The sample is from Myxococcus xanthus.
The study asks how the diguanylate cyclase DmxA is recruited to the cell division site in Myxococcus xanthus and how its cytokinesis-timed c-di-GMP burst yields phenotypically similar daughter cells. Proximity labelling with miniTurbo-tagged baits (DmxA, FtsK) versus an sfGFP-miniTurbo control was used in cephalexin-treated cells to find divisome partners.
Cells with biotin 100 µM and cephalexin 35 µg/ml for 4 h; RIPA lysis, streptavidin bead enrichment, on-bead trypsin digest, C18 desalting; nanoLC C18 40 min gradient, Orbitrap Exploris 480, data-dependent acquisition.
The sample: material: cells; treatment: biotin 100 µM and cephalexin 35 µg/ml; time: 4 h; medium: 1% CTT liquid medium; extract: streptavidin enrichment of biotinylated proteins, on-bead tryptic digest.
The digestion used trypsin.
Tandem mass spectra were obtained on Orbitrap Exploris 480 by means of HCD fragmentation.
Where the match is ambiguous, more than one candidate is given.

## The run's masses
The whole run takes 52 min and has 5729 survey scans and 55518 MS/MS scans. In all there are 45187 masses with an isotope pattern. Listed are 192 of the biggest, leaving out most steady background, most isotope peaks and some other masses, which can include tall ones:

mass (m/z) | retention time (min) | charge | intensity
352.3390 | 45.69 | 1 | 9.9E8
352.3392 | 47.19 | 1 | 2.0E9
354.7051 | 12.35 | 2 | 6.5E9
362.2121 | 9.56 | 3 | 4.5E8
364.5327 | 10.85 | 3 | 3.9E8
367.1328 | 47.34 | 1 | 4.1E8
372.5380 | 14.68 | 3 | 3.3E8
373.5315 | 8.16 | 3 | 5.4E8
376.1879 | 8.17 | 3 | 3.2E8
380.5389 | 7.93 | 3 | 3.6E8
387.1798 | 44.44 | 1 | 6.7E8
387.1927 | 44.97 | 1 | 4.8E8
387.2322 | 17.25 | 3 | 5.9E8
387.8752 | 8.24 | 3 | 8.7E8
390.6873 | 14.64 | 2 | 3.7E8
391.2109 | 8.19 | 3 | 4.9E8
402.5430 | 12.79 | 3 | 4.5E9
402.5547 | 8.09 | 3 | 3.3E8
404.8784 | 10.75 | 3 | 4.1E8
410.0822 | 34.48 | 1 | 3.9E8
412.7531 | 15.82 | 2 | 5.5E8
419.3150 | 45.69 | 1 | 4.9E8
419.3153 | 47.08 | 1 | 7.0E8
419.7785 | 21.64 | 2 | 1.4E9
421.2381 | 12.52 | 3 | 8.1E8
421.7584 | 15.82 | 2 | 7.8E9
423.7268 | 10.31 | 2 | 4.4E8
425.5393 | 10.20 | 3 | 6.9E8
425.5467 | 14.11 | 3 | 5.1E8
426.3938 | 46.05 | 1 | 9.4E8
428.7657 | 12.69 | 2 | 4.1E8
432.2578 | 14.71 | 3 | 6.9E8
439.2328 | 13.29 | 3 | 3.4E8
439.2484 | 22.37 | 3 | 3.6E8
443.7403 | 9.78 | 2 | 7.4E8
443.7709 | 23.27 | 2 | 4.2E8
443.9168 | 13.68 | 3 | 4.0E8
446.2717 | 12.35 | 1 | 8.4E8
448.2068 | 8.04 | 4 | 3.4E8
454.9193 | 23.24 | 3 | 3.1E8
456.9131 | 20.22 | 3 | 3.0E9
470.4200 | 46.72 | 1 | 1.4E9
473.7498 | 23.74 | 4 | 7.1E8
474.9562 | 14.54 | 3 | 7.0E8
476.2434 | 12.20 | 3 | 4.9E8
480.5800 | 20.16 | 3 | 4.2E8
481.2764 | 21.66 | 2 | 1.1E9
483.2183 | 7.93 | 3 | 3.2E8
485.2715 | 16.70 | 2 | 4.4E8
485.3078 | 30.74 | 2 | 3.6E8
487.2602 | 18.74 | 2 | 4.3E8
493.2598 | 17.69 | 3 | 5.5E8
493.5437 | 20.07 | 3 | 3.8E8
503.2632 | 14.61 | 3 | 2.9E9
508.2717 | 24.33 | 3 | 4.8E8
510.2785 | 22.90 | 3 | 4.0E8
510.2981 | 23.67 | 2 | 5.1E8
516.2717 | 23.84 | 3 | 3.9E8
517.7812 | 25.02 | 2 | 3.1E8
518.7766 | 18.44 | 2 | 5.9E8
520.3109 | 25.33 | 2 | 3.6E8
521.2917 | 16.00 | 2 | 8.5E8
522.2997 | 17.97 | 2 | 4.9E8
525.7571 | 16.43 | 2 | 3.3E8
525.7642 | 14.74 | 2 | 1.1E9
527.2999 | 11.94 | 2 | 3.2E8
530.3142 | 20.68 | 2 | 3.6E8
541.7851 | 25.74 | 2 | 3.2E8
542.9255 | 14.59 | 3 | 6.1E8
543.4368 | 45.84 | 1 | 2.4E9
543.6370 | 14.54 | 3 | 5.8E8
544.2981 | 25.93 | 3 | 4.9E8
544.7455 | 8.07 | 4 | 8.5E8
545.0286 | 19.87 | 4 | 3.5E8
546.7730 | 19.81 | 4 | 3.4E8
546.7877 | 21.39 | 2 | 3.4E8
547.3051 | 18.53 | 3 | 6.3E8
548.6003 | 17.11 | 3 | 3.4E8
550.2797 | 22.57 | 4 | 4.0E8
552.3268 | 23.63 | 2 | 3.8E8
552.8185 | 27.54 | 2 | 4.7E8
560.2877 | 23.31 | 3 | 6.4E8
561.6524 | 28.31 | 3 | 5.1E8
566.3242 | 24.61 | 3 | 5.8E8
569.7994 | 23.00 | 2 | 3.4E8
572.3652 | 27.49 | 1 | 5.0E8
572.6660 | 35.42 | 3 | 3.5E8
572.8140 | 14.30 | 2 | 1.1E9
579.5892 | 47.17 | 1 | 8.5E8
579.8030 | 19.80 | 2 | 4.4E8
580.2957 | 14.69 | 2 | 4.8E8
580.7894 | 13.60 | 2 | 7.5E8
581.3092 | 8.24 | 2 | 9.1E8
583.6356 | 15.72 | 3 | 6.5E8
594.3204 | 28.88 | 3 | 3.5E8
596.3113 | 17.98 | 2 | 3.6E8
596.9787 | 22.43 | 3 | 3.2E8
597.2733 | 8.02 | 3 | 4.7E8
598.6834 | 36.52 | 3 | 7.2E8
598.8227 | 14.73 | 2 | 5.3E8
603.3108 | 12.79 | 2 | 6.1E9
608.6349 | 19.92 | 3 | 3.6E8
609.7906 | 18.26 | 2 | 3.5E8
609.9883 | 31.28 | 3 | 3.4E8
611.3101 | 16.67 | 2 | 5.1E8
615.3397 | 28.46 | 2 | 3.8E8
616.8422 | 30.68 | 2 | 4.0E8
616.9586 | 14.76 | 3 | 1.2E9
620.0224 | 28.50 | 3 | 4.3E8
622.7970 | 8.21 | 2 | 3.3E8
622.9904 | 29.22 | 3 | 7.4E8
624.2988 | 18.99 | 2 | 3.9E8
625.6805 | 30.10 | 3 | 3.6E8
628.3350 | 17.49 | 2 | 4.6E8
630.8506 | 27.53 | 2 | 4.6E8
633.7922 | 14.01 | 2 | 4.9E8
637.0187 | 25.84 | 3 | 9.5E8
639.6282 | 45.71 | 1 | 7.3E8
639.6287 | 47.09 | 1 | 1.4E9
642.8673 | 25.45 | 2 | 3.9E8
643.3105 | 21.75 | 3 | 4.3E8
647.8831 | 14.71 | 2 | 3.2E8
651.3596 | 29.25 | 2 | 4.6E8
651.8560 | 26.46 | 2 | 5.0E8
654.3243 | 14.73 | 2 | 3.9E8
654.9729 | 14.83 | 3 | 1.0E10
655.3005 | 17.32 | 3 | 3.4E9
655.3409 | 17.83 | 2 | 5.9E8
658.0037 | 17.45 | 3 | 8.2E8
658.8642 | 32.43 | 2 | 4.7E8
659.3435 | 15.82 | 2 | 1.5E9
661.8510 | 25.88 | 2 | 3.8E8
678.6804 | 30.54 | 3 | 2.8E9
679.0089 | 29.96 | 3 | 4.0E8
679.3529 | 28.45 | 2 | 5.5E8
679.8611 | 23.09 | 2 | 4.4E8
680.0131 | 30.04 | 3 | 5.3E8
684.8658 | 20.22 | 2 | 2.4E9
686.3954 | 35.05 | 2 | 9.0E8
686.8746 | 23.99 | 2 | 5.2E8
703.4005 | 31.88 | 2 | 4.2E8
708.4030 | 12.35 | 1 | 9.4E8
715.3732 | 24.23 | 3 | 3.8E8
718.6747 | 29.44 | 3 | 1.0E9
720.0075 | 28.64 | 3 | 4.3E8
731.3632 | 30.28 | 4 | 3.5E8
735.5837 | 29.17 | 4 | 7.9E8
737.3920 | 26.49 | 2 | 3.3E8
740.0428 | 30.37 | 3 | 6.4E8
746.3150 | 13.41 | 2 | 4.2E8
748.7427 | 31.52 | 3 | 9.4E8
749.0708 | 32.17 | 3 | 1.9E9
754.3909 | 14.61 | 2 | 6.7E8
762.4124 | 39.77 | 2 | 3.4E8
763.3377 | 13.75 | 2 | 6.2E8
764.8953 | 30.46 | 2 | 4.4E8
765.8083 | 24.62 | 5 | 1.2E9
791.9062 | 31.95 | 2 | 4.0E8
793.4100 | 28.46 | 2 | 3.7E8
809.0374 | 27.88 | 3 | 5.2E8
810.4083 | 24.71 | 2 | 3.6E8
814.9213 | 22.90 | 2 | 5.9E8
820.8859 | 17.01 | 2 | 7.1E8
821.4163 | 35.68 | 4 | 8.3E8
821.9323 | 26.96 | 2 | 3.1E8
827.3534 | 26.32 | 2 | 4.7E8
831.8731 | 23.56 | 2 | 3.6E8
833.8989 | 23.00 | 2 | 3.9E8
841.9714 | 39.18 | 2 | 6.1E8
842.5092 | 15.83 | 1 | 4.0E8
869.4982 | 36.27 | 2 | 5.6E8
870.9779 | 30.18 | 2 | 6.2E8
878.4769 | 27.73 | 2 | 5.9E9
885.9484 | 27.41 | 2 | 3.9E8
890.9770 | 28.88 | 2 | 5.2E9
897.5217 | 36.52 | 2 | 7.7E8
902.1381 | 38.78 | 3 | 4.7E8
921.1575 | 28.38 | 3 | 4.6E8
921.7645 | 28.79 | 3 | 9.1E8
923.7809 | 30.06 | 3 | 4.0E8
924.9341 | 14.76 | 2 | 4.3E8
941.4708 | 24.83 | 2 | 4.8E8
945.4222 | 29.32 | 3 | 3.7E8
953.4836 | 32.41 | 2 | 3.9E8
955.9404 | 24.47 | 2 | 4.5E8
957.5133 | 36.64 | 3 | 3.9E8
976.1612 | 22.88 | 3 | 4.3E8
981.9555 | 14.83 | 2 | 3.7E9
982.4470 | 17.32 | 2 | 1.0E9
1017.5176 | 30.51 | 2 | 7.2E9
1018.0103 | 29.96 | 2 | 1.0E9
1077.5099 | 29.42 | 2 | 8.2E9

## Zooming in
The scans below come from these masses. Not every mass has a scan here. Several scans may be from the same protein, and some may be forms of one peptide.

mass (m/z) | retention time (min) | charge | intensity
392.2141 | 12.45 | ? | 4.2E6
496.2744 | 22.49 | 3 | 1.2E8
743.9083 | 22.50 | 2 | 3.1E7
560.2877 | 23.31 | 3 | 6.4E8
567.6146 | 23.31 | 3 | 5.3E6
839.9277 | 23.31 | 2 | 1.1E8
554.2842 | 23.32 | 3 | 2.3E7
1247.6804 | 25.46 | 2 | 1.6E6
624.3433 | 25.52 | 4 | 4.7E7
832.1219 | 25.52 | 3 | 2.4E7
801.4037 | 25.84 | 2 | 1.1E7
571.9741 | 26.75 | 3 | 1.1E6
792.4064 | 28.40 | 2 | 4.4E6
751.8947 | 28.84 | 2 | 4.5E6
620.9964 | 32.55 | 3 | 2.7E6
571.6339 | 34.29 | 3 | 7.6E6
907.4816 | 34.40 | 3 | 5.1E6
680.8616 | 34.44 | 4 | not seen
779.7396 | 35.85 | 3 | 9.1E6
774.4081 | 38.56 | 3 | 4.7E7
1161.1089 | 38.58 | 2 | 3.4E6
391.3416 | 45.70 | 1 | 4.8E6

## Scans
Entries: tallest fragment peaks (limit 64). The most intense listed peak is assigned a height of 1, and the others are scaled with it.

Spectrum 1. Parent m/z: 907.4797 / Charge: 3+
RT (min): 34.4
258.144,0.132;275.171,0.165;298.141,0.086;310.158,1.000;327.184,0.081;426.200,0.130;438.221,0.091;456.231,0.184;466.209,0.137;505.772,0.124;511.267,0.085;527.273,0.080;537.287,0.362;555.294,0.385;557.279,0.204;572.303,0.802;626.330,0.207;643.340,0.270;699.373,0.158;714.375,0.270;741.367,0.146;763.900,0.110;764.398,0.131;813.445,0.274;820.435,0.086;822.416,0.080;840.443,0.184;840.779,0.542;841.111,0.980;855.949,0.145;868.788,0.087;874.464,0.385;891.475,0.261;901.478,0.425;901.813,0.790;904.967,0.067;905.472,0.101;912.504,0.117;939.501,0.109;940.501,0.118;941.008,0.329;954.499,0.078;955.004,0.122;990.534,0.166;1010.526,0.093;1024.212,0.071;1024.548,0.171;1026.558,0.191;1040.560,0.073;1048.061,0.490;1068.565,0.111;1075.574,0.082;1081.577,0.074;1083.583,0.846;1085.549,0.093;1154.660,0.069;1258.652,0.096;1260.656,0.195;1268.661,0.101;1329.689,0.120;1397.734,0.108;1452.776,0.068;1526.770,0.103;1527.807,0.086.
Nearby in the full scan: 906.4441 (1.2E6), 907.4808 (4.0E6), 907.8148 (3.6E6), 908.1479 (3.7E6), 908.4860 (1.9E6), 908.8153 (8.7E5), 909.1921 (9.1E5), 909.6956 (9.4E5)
Interpreted peaks:
y2: 275.171
y5: 572.303
y6: 643.340
y7: 714.375
y8: 813.445
y9: 912.504
y10: 1026.558
y11: 1154.660
y14: 1397.734
y14^2: 699.373
y15: 1526.770
y15^2: 763.900
y16^2: 820.435
y17^2: 855.949
y18^2: 891.475
y19^2: 941.008
y20^2: 990.534
y21^2: 1048.061
y22^2: 1083.583
y23^2: 1260.656
y23^3: 840.779
y24^3: 874.464
b3: 555.294
b4: 626.330
b5: 741.367
b6: 840.443
b7: 939.501
b8: 1010.526
b8^2: 505.772
b9: 1081.577
b16^2: 904.967
b17^2: 954.499
y2-NH3: 258.144
b3-H2O: 537.287
b6-H2O: 822.416
prec-H2O^3: 901.478
prec-NH3^3: 901.813
int PAE: 298.141
int PAEQ: 426.200
int TK(bio): 456.231
y15^2 M+1: 764.398
y23^3 M+1: 841.111
b16^2 M+1: 905.472
b7 M+1: 940.501
b17^2 M+1: 955.004
Interpretation: VTK(bio)ADVVAALEGGEKNVVAAPAEQK (90%)

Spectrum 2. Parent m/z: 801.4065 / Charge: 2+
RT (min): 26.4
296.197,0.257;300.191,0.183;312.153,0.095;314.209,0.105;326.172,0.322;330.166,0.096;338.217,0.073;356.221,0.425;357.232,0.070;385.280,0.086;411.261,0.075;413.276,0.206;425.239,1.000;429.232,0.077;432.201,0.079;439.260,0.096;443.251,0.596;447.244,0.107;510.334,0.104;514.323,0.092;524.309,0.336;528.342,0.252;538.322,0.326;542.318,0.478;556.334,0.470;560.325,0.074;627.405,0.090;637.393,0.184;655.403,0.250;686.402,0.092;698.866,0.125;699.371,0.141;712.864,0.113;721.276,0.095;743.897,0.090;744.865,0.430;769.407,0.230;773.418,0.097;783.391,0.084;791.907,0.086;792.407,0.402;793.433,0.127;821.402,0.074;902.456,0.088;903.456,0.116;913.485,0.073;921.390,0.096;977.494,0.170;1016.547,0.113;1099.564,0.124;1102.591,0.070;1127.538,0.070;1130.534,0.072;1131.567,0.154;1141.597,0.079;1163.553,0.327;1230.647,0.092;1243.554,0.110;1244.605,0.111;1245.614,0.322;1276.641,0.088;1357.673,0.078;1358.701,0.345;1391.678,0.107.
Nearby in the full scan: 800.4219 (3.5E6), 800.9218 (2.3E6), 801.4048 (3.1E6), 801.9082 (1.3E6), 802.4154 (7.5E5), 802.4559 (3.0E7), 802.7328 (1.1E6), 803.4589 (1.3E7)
Interpreted peaks:
y7: 821.402
y9: 977.494
y11: 1163.553
y12: 1276.641
y13: 1391.678
y14^2: 744.865
b3: 326.172
b4: 439.260
b12: 1243.554
y8-H2O: 902.456
y8-NH3: 903.456
y11-CH4SO: 1099.564
y14-CH4SO^2: 712.864
a4: 411.261
prec-CH4SO^2: 769.407
prec-H2O^2: 792.407
Interpretation: LPDLGEGVM(ox)EGELVK (99%)

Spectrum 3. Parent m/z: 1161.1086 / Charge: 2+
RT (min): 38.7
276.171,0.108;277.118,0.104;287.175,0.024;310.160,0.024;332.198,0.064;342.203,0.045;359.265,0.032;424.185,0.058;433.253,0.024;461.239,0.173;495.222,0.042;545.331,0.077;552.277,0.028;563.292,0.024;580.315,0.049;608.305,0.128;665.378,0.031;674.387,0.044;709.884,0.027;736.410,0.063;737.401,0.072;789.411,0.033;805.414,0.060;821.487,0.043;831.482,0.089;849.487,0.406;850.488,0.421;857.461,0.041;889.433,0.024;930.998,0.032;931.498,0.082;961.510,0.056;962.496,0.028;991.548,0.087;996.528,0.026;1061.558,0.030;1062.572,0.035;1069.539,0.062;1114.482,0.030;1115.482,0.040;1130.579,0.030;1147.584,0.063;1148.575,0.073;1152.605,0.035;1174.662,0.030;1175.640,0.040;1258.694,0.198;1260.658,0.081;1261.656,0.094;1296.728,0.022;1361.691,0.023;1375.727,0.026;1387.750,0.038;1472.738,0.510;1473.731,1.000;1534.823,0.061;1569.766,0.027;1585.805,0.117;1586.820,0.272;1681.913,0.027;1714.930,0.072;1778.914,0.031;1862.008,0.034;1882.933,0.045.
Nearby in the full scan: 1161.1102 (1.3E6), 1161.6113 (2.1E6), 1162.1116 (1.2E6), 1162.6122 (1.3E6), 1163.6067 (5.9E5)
Interpreted peaks:
y3: 359.265
y5: 545.331
y7: 805.414
y9: 961.510
y11: 1147.584
y12: 1260.658
y14: 1472.738
y15: 1585.805
y16^2: 857.461
y17^2: 930.998
b3: 332.198
b4: 461.239
b5: 608.305
b6: 736.410
b7: 849.487
b9: 1061.558
b10: 1174.662
b7-H2O: 831.482
a5: 580.315
prec-NH3^2: 1152.605
int ELV: 342.203
int FEF: 424.185
b7 M+1: 850.488
y12 M+1: 1261.656
Interpretation: AIFEFKLPDLGEGVMEGELVK (99%)

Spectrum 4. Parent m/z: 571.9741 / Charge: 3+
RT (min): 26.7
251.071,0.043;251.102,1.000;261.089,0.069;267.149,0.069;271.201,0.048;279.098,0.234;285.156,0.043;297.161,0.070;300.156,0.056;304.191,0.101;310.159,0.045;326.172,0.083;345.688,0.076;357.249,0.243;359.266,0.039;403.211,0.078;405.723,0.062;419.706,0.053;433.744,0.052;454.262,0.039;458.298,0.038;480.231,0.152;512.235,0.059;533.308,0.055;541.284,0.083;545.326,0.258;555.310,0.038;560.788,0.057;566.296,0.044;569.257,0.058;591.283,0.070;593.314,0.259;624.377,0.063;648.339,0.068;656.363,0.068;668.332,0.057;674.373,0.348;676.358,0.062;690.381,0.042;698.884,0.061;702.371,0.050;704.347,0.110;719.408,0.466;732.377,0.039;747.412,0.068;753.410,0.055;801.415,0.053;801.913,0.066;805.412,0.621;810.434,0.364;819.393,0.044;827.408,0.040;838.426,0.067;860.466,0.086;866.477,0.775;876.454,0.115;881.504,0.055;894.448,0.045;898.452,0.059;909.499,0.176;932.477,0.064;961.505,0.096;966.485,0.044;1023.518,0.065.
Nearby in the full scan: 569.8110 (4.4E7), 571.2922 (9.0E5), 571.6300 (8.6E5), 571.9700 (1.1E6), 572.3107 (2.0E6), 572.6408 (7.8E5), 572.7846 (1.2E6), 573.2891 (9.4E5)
Relative to scan 3, this peptide measures about 607.30 Da lighter. The peaks in common include scan 3's y3, y5, y7 and y9. Shifted by that mass: that scan's b9 to 454.262 (b4 here).
Interpreted peaks:
y3: 359.266
y5: 545.326
y6: 674.373
y7: 805.412
y7^2: 403.211
y9: 961.505
b4: 454.262
b6: 624.377
b7: 753.410
b8: 810.434
b8^2: 405.723
b9: 909.499
y6-H2O: 656.363
b10-NH3: 1023.518
a9: 881.504
prec-NH3^3: 566.296
int LGE: 300.156
int LPD: 326.172
int PDLGE: 512.235
int PDLGEG: 569.257
Interpretation: KLPDLGEGVMEGELVK (99%)

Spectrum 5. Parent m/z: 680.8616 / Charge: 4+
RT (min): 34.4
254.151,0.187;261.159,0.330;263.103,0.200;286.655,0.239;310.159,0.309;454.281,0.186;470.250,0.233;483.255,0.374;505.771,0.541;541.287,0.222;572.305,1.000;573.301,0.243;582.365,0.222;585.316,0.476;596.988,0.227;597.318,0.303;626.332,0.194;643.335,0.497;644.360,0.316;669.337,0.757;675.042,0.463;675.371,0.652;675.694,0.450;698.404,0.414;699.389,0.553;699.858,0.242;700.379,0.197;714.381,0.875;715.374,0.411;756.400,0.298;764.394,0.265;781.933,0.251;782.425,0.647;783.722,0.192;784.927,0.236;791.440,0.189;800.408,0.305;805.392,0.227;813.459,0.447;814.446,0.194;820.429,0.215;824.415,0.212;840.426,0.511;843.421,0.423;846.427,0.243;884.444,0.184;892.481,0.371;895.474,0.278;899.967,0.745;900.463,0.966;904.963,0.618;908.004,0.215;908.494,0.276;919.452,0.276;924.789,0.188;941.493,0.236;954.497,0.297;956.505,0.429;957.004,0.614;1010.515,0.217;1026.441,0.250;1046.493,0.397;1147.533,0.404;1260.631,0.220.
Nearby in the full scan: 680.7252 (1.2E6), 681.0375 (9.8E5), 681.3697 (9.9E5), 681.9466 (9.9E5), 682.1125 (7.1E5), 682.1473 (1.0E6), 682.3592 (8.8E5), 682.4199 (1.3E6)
Same neutral mass and time as scan 1, whose b17^2, y5, y6, y7, y8, y14^2, y16^2 and y23^2 recur. So this is probably the same peptide, though this scan can't settle it alone.
Interpreted peaks: nothing assigned
Interpretation: no reliable match

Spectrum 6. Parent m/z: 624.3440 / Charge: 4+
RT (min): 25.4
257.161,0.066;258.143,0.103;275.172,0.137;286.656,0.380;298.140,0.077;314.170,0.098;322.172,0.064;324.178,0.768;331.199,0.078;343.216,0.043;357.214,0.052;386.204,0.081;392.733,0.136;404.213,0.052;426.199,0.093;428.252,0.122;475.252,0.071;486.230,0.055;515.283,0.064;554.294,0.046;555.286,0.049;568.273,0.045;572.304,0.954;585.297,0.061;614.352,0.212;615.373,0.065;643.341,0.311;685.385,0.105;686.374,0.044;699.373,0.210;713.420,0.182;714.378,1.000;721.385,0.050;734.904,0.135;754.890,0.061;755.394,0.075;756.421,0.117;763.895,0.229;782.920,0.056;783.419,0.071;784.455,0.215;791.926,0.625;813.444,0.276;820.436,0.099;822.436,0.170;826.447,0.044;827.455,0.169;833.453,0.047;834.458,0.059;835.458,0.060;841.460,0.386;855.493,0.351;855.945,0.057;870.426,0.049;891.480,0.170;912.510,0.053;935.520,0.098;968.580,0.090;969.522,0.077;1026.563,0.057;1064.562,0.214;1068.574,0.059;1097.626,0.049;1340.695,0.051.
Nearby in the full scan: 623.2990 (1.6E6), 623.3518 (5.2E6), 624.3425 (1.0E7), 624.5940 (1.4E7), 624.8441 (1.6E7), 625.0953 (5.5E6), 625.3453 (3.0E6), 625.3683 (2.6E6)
Against scan 1, this peptide measures about 226.07 Da lighter. Recurring here: that scan's y7, y8, y9, y10, y14^2, y15^2, y16^2 and y18^2. Moved by the same mass, divided by the ion's charge: scan 1's b7 to 713.420, b8 to 784.455, b8^2 to 392.733, b9 to 855.493, b16^2 to 791.926.
Interpreted peaks:
y2: 275.172
y3: 404.213
y4: 475.252
y5: 572.304
y5^2: 286.656
y6: 643.341
y6^2: 322.172
y7: 714.378
y8: 813.444
y9: 912.510
y10: 1026.563
y14^2: 699.373
y15^2: 763.895
y16^2: 820.436
y18^2: 891.480
b5: 515.283
b5^2: 258.143
b6: 614.352
b7: 713.420
b7^2: 357.214
b8: 784.455
b8^2: 392.733
b9: 855.493
b9^2: 428.252
b10: 968.580
b11: 1097.626
b14: 1340.695
b15^2: 734.904
b16^2: 791.926
b17^2: 841.460
b24^3: 783.419
y2-H2O: 257.161
y3-H2O: 386.204
y5-H2O: 554.294
y15-H2O^2: 754.890
b16-H2O^2: 782.920
int PAE: 298.140
int DVV: 314.170
int PAEQ: 426.199
y15-H2O^2 M+1: 755.394
Interpretation: VTKADVVAALEGGEKNVVAAPAEQK (99%)

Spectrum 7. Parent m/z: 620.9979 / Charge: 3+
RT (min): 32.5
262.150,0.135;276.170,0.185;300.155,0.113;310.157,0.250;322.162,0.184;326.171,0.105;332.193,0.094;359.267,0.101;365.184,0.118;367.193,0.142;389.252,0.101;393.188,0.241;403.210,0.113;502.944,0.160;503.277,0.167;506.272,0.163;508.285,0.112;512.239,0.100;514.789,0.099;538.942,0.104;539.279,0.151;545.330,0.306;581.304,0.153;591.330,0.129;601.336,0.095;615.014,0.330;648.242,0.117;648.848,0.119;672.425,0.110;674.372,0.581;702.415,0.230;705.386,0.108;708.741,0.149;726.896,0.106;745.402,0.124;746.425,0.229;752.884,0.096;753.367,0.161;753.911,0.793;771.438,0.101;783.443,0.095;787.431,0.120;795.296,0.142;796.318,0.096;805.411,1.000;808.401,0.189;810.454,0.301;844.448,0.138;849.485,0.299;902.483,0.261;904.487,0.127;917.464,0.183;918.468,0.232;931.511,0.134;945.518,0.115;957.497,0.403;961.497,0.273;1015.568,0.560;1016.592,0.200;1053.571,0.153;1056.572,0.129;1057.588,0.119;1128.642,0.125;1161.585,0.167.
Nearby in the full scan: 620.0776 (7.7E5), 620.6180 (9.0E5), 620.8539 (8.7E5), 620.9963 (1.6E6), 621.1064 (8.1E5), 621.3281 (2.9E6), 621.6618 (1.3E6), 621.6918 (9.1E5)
Compared with scan 4, the neutral mass is about 147.07 Da heavier. The peaks in common include that scan's y3, y5, y6, y7, y7^2 and y9. Moved by the same mass: that scan's b4 to 601.336 (b5 here), b6 to 771.438 (b7 here), b8 to 957.497 (b9 here), b9 to 1056.572 (b10 here).
Interpreted peaks:
y3: 359.267
y5: 545.330
y6: 674.372
y7: 805.411
y7^2: 403.210
y8: 904.487
y9: 961.497
b2: 276.170
b3: 389.252
b5: 601.336
b7: 771.438
b9: 957.497
b10: 1056.572
b15^2: 808.401
int LGE: 300.155
int LPD: 326.171
Interpretation: FKLPDLGEGVMEGELVK (99%)

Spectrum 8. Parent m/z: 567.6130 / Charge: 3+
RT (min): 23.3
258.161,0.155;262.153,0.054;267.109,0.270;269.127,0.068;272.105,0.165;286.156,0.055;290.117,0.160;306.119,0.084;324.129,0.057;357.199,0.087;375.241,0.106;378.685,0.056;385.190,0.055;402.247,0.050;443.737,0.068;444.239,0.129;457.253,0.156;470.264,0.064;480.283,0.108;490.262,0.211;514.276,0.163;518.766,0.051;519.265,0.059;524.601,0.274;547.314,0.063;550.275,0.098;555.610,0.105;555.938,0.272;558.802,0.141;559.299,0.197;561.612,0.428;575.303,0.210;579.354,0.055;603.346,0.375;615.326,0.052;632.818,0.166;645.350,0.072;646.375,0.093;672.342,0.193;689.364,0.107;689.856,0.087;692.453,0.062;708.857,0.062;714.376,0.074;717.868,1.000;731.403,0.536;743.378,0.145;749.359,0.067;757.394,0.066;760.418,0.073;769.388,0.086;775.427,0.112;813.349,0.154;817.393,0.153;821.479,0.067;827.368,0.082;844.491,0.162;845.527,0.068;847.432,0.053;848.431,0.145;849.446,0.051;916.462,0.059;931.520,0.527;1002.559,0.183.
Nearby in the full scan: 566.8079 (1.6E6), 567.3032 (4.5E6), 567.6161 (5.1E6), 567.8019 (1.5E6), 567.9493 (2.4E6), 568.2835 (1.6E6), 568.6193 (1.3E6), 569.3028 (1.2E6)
Interpreted peaks: nothing assigned
Interpretation: no peptide assigned

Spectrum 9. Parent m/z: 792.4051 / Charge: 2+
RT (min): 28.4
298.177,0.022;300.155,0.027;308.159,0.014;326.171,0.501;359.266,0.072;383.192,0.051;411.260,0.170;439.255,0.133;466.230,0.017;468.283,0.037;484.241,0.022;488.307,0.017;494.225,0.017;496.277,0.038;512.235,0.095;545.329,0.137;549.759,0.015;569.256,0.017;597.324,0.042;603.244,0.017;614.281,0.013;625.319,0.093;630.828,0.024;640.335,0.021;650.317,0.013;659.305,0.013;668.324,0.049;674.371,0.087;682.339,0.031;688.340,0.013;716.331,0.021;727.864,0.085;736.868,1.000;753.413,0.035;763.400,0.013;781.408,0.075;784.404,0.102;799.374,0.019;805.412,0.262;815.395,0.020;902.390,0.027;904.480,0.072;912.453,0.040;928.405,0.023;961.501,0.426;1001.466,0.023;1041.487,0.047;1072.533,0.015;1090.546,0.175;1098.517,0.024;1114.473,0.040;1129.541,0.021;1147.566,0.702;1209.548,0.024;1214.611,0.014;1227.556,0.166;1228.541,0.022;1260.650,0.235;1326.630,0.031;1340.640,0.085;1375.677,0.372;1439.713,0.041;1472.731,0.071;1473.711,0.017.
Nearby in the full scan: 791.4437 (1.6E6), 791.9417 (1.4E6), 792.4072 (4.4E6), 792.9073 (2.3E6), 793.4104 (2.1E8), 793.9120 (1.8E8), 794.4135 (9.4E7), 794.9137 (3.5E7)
Interpreted peaks: nothing assigned
Interpretation: not identified

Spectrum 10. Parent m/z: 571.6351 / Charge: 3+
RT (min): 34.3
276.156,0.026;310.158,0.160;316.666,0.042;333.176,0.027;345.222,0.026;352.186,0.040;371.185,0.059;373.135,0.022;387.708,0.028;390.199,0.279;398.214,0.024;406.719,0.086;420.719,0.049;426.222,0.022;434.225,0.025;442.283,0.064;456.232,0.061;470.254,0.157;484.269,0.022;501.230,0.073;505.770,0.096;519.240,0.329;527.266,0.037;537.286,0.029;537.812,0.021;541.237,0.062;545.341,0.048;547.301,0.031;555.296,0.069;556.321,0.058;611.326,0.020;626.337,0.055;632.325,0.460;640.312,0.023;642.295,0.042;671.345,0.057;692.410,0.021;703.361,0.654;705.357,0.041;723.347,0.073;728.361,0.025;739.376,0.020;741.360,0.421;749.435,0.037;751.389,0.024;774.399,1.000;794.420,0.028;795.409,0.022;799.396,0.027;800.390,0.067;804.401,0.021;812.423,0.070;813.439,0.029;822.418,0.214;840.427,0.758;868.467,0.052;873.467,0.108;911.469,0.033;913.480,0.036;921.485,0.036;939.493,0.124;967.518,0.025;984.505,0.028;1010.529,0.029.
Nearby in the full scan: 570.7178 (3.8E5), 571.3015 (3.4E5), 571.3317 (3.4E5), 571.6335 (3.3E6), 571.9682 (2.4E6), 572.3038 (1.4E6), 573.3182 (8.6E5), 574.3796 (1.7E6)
Relative to scan 1, the neutral mass is about 1007.53 Da lighter. The peaks in common include that scan's b3, b4, b5, b6, b7, b8 and b8^2. Moved by the same mass, divided by the ion's charge: that scan's y14 to 390.199 (y4 here), y15 to 519.240 (y5 here), y16^2 to 316.666 (y6^2 here), y17^2 to 352.186 (y7^2 here).
Interpreted peaks:
y2: 276.156
y3: 333.176
y4: 390.199
y5: 519.240
y6: 632.325
y6^2: 316.666
y7: 703.361
y7^2: 352.186
y8: 774.399
y9: 873.467
b3: 555.296
b4: 626.337
b5: 741.360
b5^2: 371.185
b6: 840.427
b6^2: 420.719
b7: 939.493
b7^2: 470.254
b8: 1010.529
b8^2: 505.770
y5-H2O: 501.230
b3-H2O: 537.286
b5-H2O: 723.347
b6-H2O: 822.418
b7-H2O: 921.485
int EGGE: 373.135
int TK(bio)A: 527.266
int K(bio)ADV: 640.312
int TK(bio)AD: 642.295
Interpretation: VTK(bio)ADVVAALEGGEK (85%) or anything else (15%)

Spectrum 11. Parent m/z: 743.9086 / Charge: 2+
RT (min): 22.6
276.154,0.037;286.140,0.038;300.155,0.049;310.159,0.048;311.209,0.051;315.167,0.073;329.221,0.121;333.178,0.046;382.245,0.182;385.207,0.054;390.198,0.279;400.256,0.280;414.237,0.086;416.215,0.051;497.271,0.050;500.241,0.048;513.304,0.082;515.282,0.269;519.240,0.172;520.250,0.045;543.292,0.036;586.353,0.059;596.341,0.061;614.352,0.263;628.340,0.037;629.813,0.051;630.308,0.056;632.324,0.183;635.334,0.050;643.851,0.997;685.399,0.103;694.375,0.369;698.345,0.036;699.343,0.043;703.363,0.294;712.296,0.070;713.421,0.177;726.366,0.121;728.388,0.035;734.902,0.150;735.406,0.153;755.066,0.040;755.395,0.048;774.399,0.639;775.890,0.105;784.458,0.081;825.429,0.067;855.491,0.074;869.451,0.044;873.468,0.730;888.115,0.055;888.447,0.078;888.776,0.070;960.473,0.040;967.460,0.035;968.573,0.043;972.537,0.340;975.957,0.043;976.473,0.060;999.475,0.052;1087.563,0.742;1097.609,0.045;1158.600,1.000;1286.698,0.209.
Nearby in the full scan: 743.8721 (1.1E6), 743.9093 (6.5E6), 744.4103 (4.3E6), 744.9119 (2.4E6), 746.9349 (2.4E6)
Against scan 10, the neutral mass is about 226.08 Da lighter. Shared peaks include scan 10's y2, y3, y4, y5, y6, y7, y8 and y9. Moved by the same mass: that scan's b3 to 329.221, b4 to 400.256, b5 to 515.282, b6 to 614.352, b7 to 713.421.
Interpreted peaks:
y2: 276.154
y3: 333.178
y4: 390.198
y5: 519.240
y6: 632.324
y7: 703.363
y8: 774.399
y9: 873.468
y10: 972.537
y11: 1087.563
y12: 1158.600
y13: 1286.698
y13^2: 643.851
y14^2: 694.375
b3: 329.221
b4: 400.256
b5: 515.282
b6: 614.352
b7: 713.421
b8: 784.458
b9: 855.491
b10: 968.573
b11: 1097.609
y3-H2O: 315.167
y13-NH3^2: 635.334
b3-H2O: 311.209
b4-H2O: 382.245
b5-H2O: 497.271
b6-H2O: 596.341
a6: 586.353
prec-H2O^2: 734.902
int ADV: 286.140
int LEG: 300.155
int ADVV: 385.207
int KADV: 414.237
int TKAD: 416.215
prec-H2O^2 M+1: 735.406
Interpretation: VTKADVVAALEGGEK (99%)

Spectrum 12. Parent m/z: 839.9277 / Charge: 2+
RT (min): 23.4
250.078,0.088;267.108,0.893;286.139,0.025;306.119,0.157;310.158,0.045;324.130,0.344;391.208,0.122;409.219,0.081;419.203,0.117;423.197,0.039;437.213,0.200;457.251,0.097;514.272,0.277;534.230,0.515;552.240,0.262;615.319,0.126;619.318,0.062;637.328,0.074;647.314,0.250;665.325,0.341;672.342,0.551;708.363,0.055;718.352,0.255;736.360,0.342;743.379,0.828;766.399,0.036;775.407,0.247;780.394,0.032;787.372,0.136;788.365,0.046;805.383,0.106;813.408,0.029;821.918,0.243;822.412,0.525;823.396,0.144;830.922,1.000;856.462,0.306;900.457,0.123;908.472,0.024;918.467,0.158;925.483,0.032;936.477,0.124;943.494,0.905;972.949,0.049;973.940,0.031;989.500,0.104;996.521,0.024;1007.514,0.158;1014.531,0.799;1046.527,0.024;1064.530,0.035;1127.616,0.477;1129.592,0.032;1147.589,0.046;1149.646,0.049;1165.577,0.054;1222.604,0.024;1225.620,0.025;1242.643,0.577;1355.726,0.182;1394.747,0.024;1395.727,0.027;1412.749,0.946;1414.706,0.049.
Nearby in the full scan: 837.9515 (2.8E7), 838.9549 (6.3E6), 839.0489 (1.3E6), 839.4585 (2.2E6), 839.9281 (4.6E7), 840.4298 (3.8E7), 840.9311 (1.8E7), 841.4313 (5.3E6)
Interpreted peaks:
y4: 457.251
y5: 514.272
y6: 615.319
y7: 672.342
y8: 743.379
y9: 856.462
y10: 943.494
y11: 1014.531
y12: 1127.616
y13: 1242.643
y14: 1355.726
y15: 1412.749
y16^2: 775.407
b2: 267.108
b3: 324.130
b4: 437.213
b5: 552.240
b6: 665.325
b7: 736.360
b8: 823.396
b9: 936.477
b10: 1007.514
b11: 1064.530
b12: 1165.577
b13: 1222.604
y10-H2O: 925.483
y11-H2O: 996.521
y13-NH3: 1225.620
y15-H2O: 1394.747
y15-NH3: 1395.727
y16-H2O^2: 766.399
b3-H2O: 306.119
b4-H2O: 419.203
b5-H2O: 534.230
b6-H2O: 647.314
b7-H2O: 718.352
b8-H2O: 805.383
b9-H2O: 918.467
b10-H2O: 989.500
b11-H2O: 1046.527
a4: 409.219
a6: 637.328
a7: 708.363
prec-H2O^2: 830.922
int GLD: 286.139
int HGLD: 423.197
Interpretation: EHGLDLASIAGTGPQGR (99%)

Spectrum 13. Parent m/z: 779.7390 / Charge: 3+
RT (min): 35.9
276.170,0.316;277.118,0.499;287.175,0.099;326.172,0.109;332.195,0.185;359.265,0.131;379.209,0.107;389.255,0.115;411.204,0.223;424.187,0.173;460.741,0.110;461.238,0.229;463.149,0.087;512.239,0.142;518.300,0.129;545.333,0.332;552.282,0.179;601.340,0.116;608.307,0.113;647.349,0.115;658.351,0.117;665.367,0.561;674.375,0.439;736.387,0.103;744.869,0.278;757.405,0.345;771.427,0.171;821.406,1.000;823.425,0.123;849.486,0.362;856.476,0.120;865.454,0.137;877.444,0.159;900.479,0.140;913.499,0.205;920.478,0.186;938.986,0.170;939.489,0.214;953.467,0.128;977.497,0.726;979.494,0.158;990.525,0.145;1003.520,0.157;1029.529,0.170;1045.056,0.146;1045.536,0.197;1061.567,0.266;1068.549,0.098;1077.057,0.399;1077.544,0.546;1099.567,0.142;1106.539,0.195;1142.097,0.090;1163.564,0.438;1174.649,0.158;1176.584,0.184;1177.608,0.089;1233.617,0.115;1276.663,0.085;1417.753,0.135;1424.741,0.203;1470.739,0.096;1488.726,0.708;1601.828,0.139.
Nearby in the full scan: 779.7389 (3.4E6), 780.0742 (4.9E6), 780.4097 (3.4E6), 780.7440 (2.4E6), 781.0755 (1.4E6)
Against scan 3, the neutral mass is about 15.99 Da heavier. Recurring here: scan 3's b3, b4, b5, b7, b9, b10, y3 and y5. Shifted by that mass: scan 3's y7 to 821.406, y9 to 977.497, y11 to 1163.564, y12 to 1276.663, y14 to 1488.726.
Interpreted peaks:
y3: 359.265
y5: 545.333
y6: 674.375
y7: 821.406
y7^2: 411.204
y8: 920.478
y8^2: 460.741
y9: 977.497
y10: 1106.539
y11: 1163.564
y12: 1276.663
y14: 1488.726
y14^2: 744.869
y15: 1601.828
y16^2: 865.454
y17^2: 938.986
y18^2: 1003.520
y19^2: 1077.057
b3: 332.195
b4: 461.238
b5: 608.307
b7: 849.486
b9: 1061.567
b10: 1174.649
b13: 1417.753
y7-CH4SO: 757.405
y7-CH4SO^2: 379.209
y8-CH4SO: 856.476
y9-CH4SO: 913.499
y11-CH4SO: 1099.567
y14-H2O: 1470.739
y19-NH3^2: 1068.549
b15-H2O^2: 823.425
int FK: 276.170
int FE: 277.118
int LPD: 326.172
int FKL: 389.255
int FEF: 424.187
int M(ox)EGE: 463.149
int PDLGE: 512.239
int EFKL: 518.300
int FEFK: 552.282
y17^2 M+1: 939.489
Interpretation: AIFEFKLPDLGEGVM(ox)EGELVK (99%)

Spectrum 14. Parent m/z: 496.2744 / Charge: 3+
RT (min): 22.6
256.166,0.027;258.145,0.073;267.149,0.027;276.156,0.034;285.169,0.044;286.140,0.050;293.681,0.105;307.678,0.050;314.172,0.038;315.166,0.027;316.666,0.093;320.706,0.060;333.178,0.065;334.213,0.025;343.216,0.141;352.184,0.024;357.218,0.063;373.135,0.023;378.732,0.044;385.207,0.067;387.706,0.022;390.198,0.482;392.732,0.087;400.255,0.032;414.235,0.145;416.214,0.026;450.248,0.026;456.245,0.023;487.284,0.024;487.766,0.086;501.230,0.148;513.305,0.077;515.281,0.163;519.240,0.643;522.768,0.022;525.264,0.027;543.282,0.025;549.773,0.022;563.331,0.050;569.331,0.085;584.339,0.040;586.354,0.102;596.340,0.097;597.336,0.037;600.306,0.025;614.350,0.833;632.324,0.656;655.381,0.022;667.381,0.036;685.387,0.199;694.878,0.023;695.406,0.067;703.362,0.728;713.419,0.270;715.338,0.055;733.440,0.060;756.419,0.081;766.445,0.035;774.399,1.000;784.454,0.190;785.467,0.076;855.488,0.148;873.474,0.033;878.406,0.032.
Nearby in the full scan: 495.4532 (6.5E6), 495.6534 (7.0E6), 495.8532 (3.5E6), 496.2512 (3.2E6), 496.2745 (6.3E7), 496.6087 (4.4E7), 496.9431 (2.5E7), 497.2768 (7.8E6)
Same neutral mass as scan 11, at another charge and at about the same time. Recurring here: that scan's y2, y3, y4, y5, y6, y7, y8 and y9.
Interpreted peaks:
y2: 276.156
y3: 333.178
y4: 390.198
y5: 519.240
y6: 632.324
y6^2: 316.666
y7: 703.362
y7^2: 352.184
y8: 774.399
y8^2: 387.706
y9: 873.474
b4: 400.255
b5: 515.281
b5^2: 258.145
b6: 614.350
b6^2: 307.678
b7: 713.419
b8: 784.454
b8^2: 392.732
b9: 855.488
y3-H2O: 315.166
y5-H2O: 501.230
b6-H2O: 596.340
b7-H2O: 695.406
b8-H2O: 766.445
a5: 487.284
a6: 586.354
int AAL: 256.166
int ADV: 286.140
int DVV: 314.172
int EGGE: 373.135
int ADVV: 385.207
int KADV: 414.235
int TKAD: 416.214
Interpretation: VTKADVVAALEGGEK (99%)

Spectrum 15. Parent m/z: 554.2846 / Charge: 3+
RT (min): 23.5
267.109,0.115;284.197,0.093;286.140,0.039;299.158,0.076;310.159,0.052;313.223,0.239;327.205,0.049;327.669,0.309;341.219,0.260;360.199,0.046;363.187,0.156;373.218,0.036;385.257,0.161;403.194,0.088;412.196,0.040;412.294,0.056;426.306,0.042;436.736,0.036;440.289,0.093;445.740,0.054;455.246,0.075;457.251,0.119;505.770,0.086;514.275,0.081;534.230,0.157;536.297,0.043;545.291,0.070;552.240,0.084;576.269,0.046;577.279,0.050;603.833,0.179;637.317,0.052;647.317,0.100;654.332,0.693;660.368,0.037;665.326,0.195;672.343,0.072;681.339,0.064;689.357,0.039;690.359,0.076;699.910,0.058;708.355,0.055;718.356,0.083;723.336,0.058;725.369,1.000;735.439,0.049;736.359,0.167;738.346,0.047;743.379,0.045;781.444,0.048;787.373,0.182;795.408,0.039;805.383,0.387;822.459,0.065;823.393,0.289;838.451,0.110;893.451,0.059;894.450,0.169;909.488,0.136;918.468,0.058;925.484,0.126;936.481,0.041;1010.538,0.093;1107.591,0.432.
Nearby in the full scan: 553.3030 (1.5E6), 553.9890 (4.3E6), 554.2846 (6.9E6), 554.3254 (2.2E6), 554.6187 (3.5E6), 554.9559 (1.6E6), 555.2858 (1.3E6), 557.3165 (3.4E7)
Against scan 12, this peptide measures about 18.01 Da lighter. Shared peaks include that scan's b2, b5, b6, b7, b8, b9, y4 and y5. Moved by the same mass: that scan's y7 to 654.332, y8 to 725.369, y9 to 838.451, y10 to 925.484.
Interpreted peaks:
y3: 360.199
y4: 457.251
y5: 514.275
y6^2: 299.158
y7: 654.332
y7^2: 327.669
y8: 725.369
y8^2: 363.187
y9: 838.451
y10: 925.484
b2: 267.109
b5: 552.240
b6: 665.326
b7: 736.359
b8: 823.393
b8^2: 412.196
b9: 936.481
y15-NH3^2: 689.357
b5-H2O: 534.230
b6-H2O: 647.317
b7-H2O: 718.356
b8-H2O: 805.383
b8-H2O^2: 403.194
b9-H2O: 918.468
int GLD: 286.140
Interpretation: EHGLDLASIAGT(-h2o)GPQGR (90%)

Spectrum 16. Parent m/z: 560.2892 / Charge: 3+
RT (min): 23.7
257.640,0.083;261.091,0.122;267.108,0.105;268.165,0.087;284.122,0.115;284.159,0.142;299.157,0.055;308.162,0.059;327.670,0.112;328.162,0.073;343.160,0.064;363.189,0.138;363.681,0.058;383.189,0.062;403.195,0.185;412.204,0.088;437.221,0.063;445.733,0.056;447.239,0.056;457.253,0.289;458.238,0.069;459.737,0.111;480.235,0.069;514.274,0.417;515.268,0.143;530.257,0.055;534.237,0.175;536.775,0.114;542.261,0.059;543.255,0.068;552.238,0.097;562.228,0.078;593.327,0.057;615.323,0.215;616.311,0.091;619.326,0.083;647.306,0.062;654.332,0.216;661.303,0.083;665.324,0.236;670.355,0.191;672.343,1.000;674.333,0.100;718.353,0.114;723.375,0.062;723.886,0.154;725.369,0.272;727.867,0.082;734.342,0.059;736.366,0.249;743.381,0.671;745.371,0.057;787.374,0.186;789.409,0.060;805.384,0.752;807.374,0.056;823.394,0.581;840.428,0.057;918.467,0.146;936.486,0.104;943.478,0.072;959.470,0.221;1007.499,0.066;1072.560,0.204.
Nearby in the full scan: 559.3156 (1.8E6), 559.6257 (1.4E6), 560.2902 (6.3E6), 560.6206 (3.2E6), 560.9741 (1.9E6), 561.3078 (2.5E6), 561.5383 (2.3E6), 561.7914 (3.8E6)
The same neutral mass as scan 12, at another charge and at about the same time. Shared peaks include that scan's b9, b10, y4, y5, y6, y7, y8 and y10.
Interpreted peaks:
y4: 457.253
y5: 514.274
y5^2: 257.640
y6: 615.323
y6^2: 308.162
y7: 672.343
y8: 743.381
y10: 943.478
b2: 267.108
b4: 437.221
b5: 552.238
b6: 665.324
b7: 736.366
b8: 823.394
b8^2: 412.204
b9: 936.486
b10: 1007.499
y6-H2O^2: 299.157
y7-H2O: 654.332
y7-H2O^2: 327.670
y7-NH3^2: 328.162
y8-H2O: 725.369
y8-H2O^2: 363.189
y8-NH3^2: 363.681
b5-H2O: 534.237
b6-H2O: 647.306
b7-H2O: 718.353
b8-H2O: 805.384
b8-H2O^2: 403.195
b9-H2O: 918.467
b9-H2O^2: 459.737
Interpretation: EHGLDLASIAGTGPQGR (99%)

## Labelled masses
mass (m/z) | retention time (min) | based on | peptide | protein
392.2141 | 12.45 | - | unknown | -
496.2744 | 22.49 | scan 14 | VTKADVVAALEGGEK | Dihydrolipoamide acetyltransferase component of pyruvate dehydrogenase complex (Q9X6X2)
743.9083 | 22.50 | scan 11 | VTKADVVAALEGGEK | Dihydrolipoamide acetyltransferase component of pyruvate dehydrogenase complex (Q9X6X2)
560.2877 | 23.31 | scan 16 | EHGLDLASIAGTGPQGR | Dihydrolipoamide acetyltransferase component of pyruvate dehydrogenase complex (Q9X6X2)
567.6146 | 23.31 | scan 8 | unknown | -
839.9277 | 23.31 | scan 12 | EHGLDLASIAGTGPQGR | Dihydrolipoamide acetyltransferase component of pyruvate dehydrogenase complex (Q9X6X2)
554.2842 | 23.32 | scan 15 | EHGLDLASIAGT(-h2o)GPQGR | Dihydrolipoamide acetyltransferase component of pyruvate dehydrogenase complex (Q9X6X2)
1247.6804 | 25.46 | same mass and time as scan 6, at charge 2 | VTKADVVAALEGGEKNVVAAPAEQK | Dihydrolipoamide acetyltransferase component of pyruvate dehydrogenase complex (Q9X6X2)
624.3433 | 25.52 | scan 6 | VTKADVVAALEGGEKNVVAAPAEQK | Dihydrolipoamide acetyltransferase component of pyruvate dehydrogenase complex (Q9X6X2)
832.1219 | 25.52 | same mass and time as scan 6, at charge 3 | VTKADVVAALEGGEKNVVAAPAEQK | Dihydrolipoamide acetyltransferase component of pyruvate dehydrogenase complex (Q9X6X2)
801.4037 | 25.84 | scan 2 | LPDLGEGVM(ox)EGELVK | Dihydrolipoamide acetyltransferase component of pyruvate dehydrogenase complex (Q9X6X2)
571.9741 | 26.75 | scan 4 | KLPDLGEGVMEGELVK | Dihydrolipoamide acetyltransferase component of pyruvate dehydrogenase complex (Q9X6X2)
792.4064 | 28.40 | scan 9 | unknown | -
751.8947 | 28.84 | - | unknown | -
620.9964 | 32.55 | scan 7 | FKLPDLGEGVMEGELVK | Dihydrolipoamide acetyltransferase component of pyruvate dehydrogenase complex (Q9X6X2)
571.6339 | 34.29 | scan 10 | VTK(bio)ADVVAALEGGEK | Dihydrolipoamide acetyltransferase component of pyruvate dehydrogenase complex (Q9X6X2)
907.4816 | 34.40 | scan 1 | VTK(bio)ADVVAALEGGEKNVVAAPAEQK | Dihydrolipoamide acetyltransferase component of pyruvate dehydrogenase complex (Q9X6X2)
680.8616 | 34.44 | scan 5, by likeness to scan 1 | VTK(bio)ADVVAALEGGEKNVVAAPAEQK | Dihydrolipoamide acetyltransferase component of pyruvate dehydrogenase complex (Q9X6X2)
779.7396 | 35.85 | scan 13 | AIFEFKLPDLGEGVM(ox)EGELVK | Dihydrolipoamide acetyltransferase component of pyruvate dehydrogenase complex (Q9X6X2)
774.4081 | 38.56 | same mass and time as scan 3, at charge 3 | AIFEFKLPDLGEGVMEGELVK | Dihydrolipoamide acetyltransferase component of pyruvate dehydrogenase complex (Q9X6X2)
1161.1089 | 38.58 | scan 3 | AIFEFKLPDLGEGVMEGELVK | Dihydrolipoamide acetyltransferase component of pyruvate dehydrogenase complex (Q9X6X2)
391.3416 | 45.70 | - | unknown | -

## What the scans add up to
- Scans 1, 2, 3, 4, 6, 7, 10, 11, 12, 13, 14, 15 and 16: 7 peptides of Dihydrolipoamide acetyltransferase component of pyruvate dehydrogenase complex (Q9X6X2). These scans cover residues 2-22 and 128-169 of its 416 residues.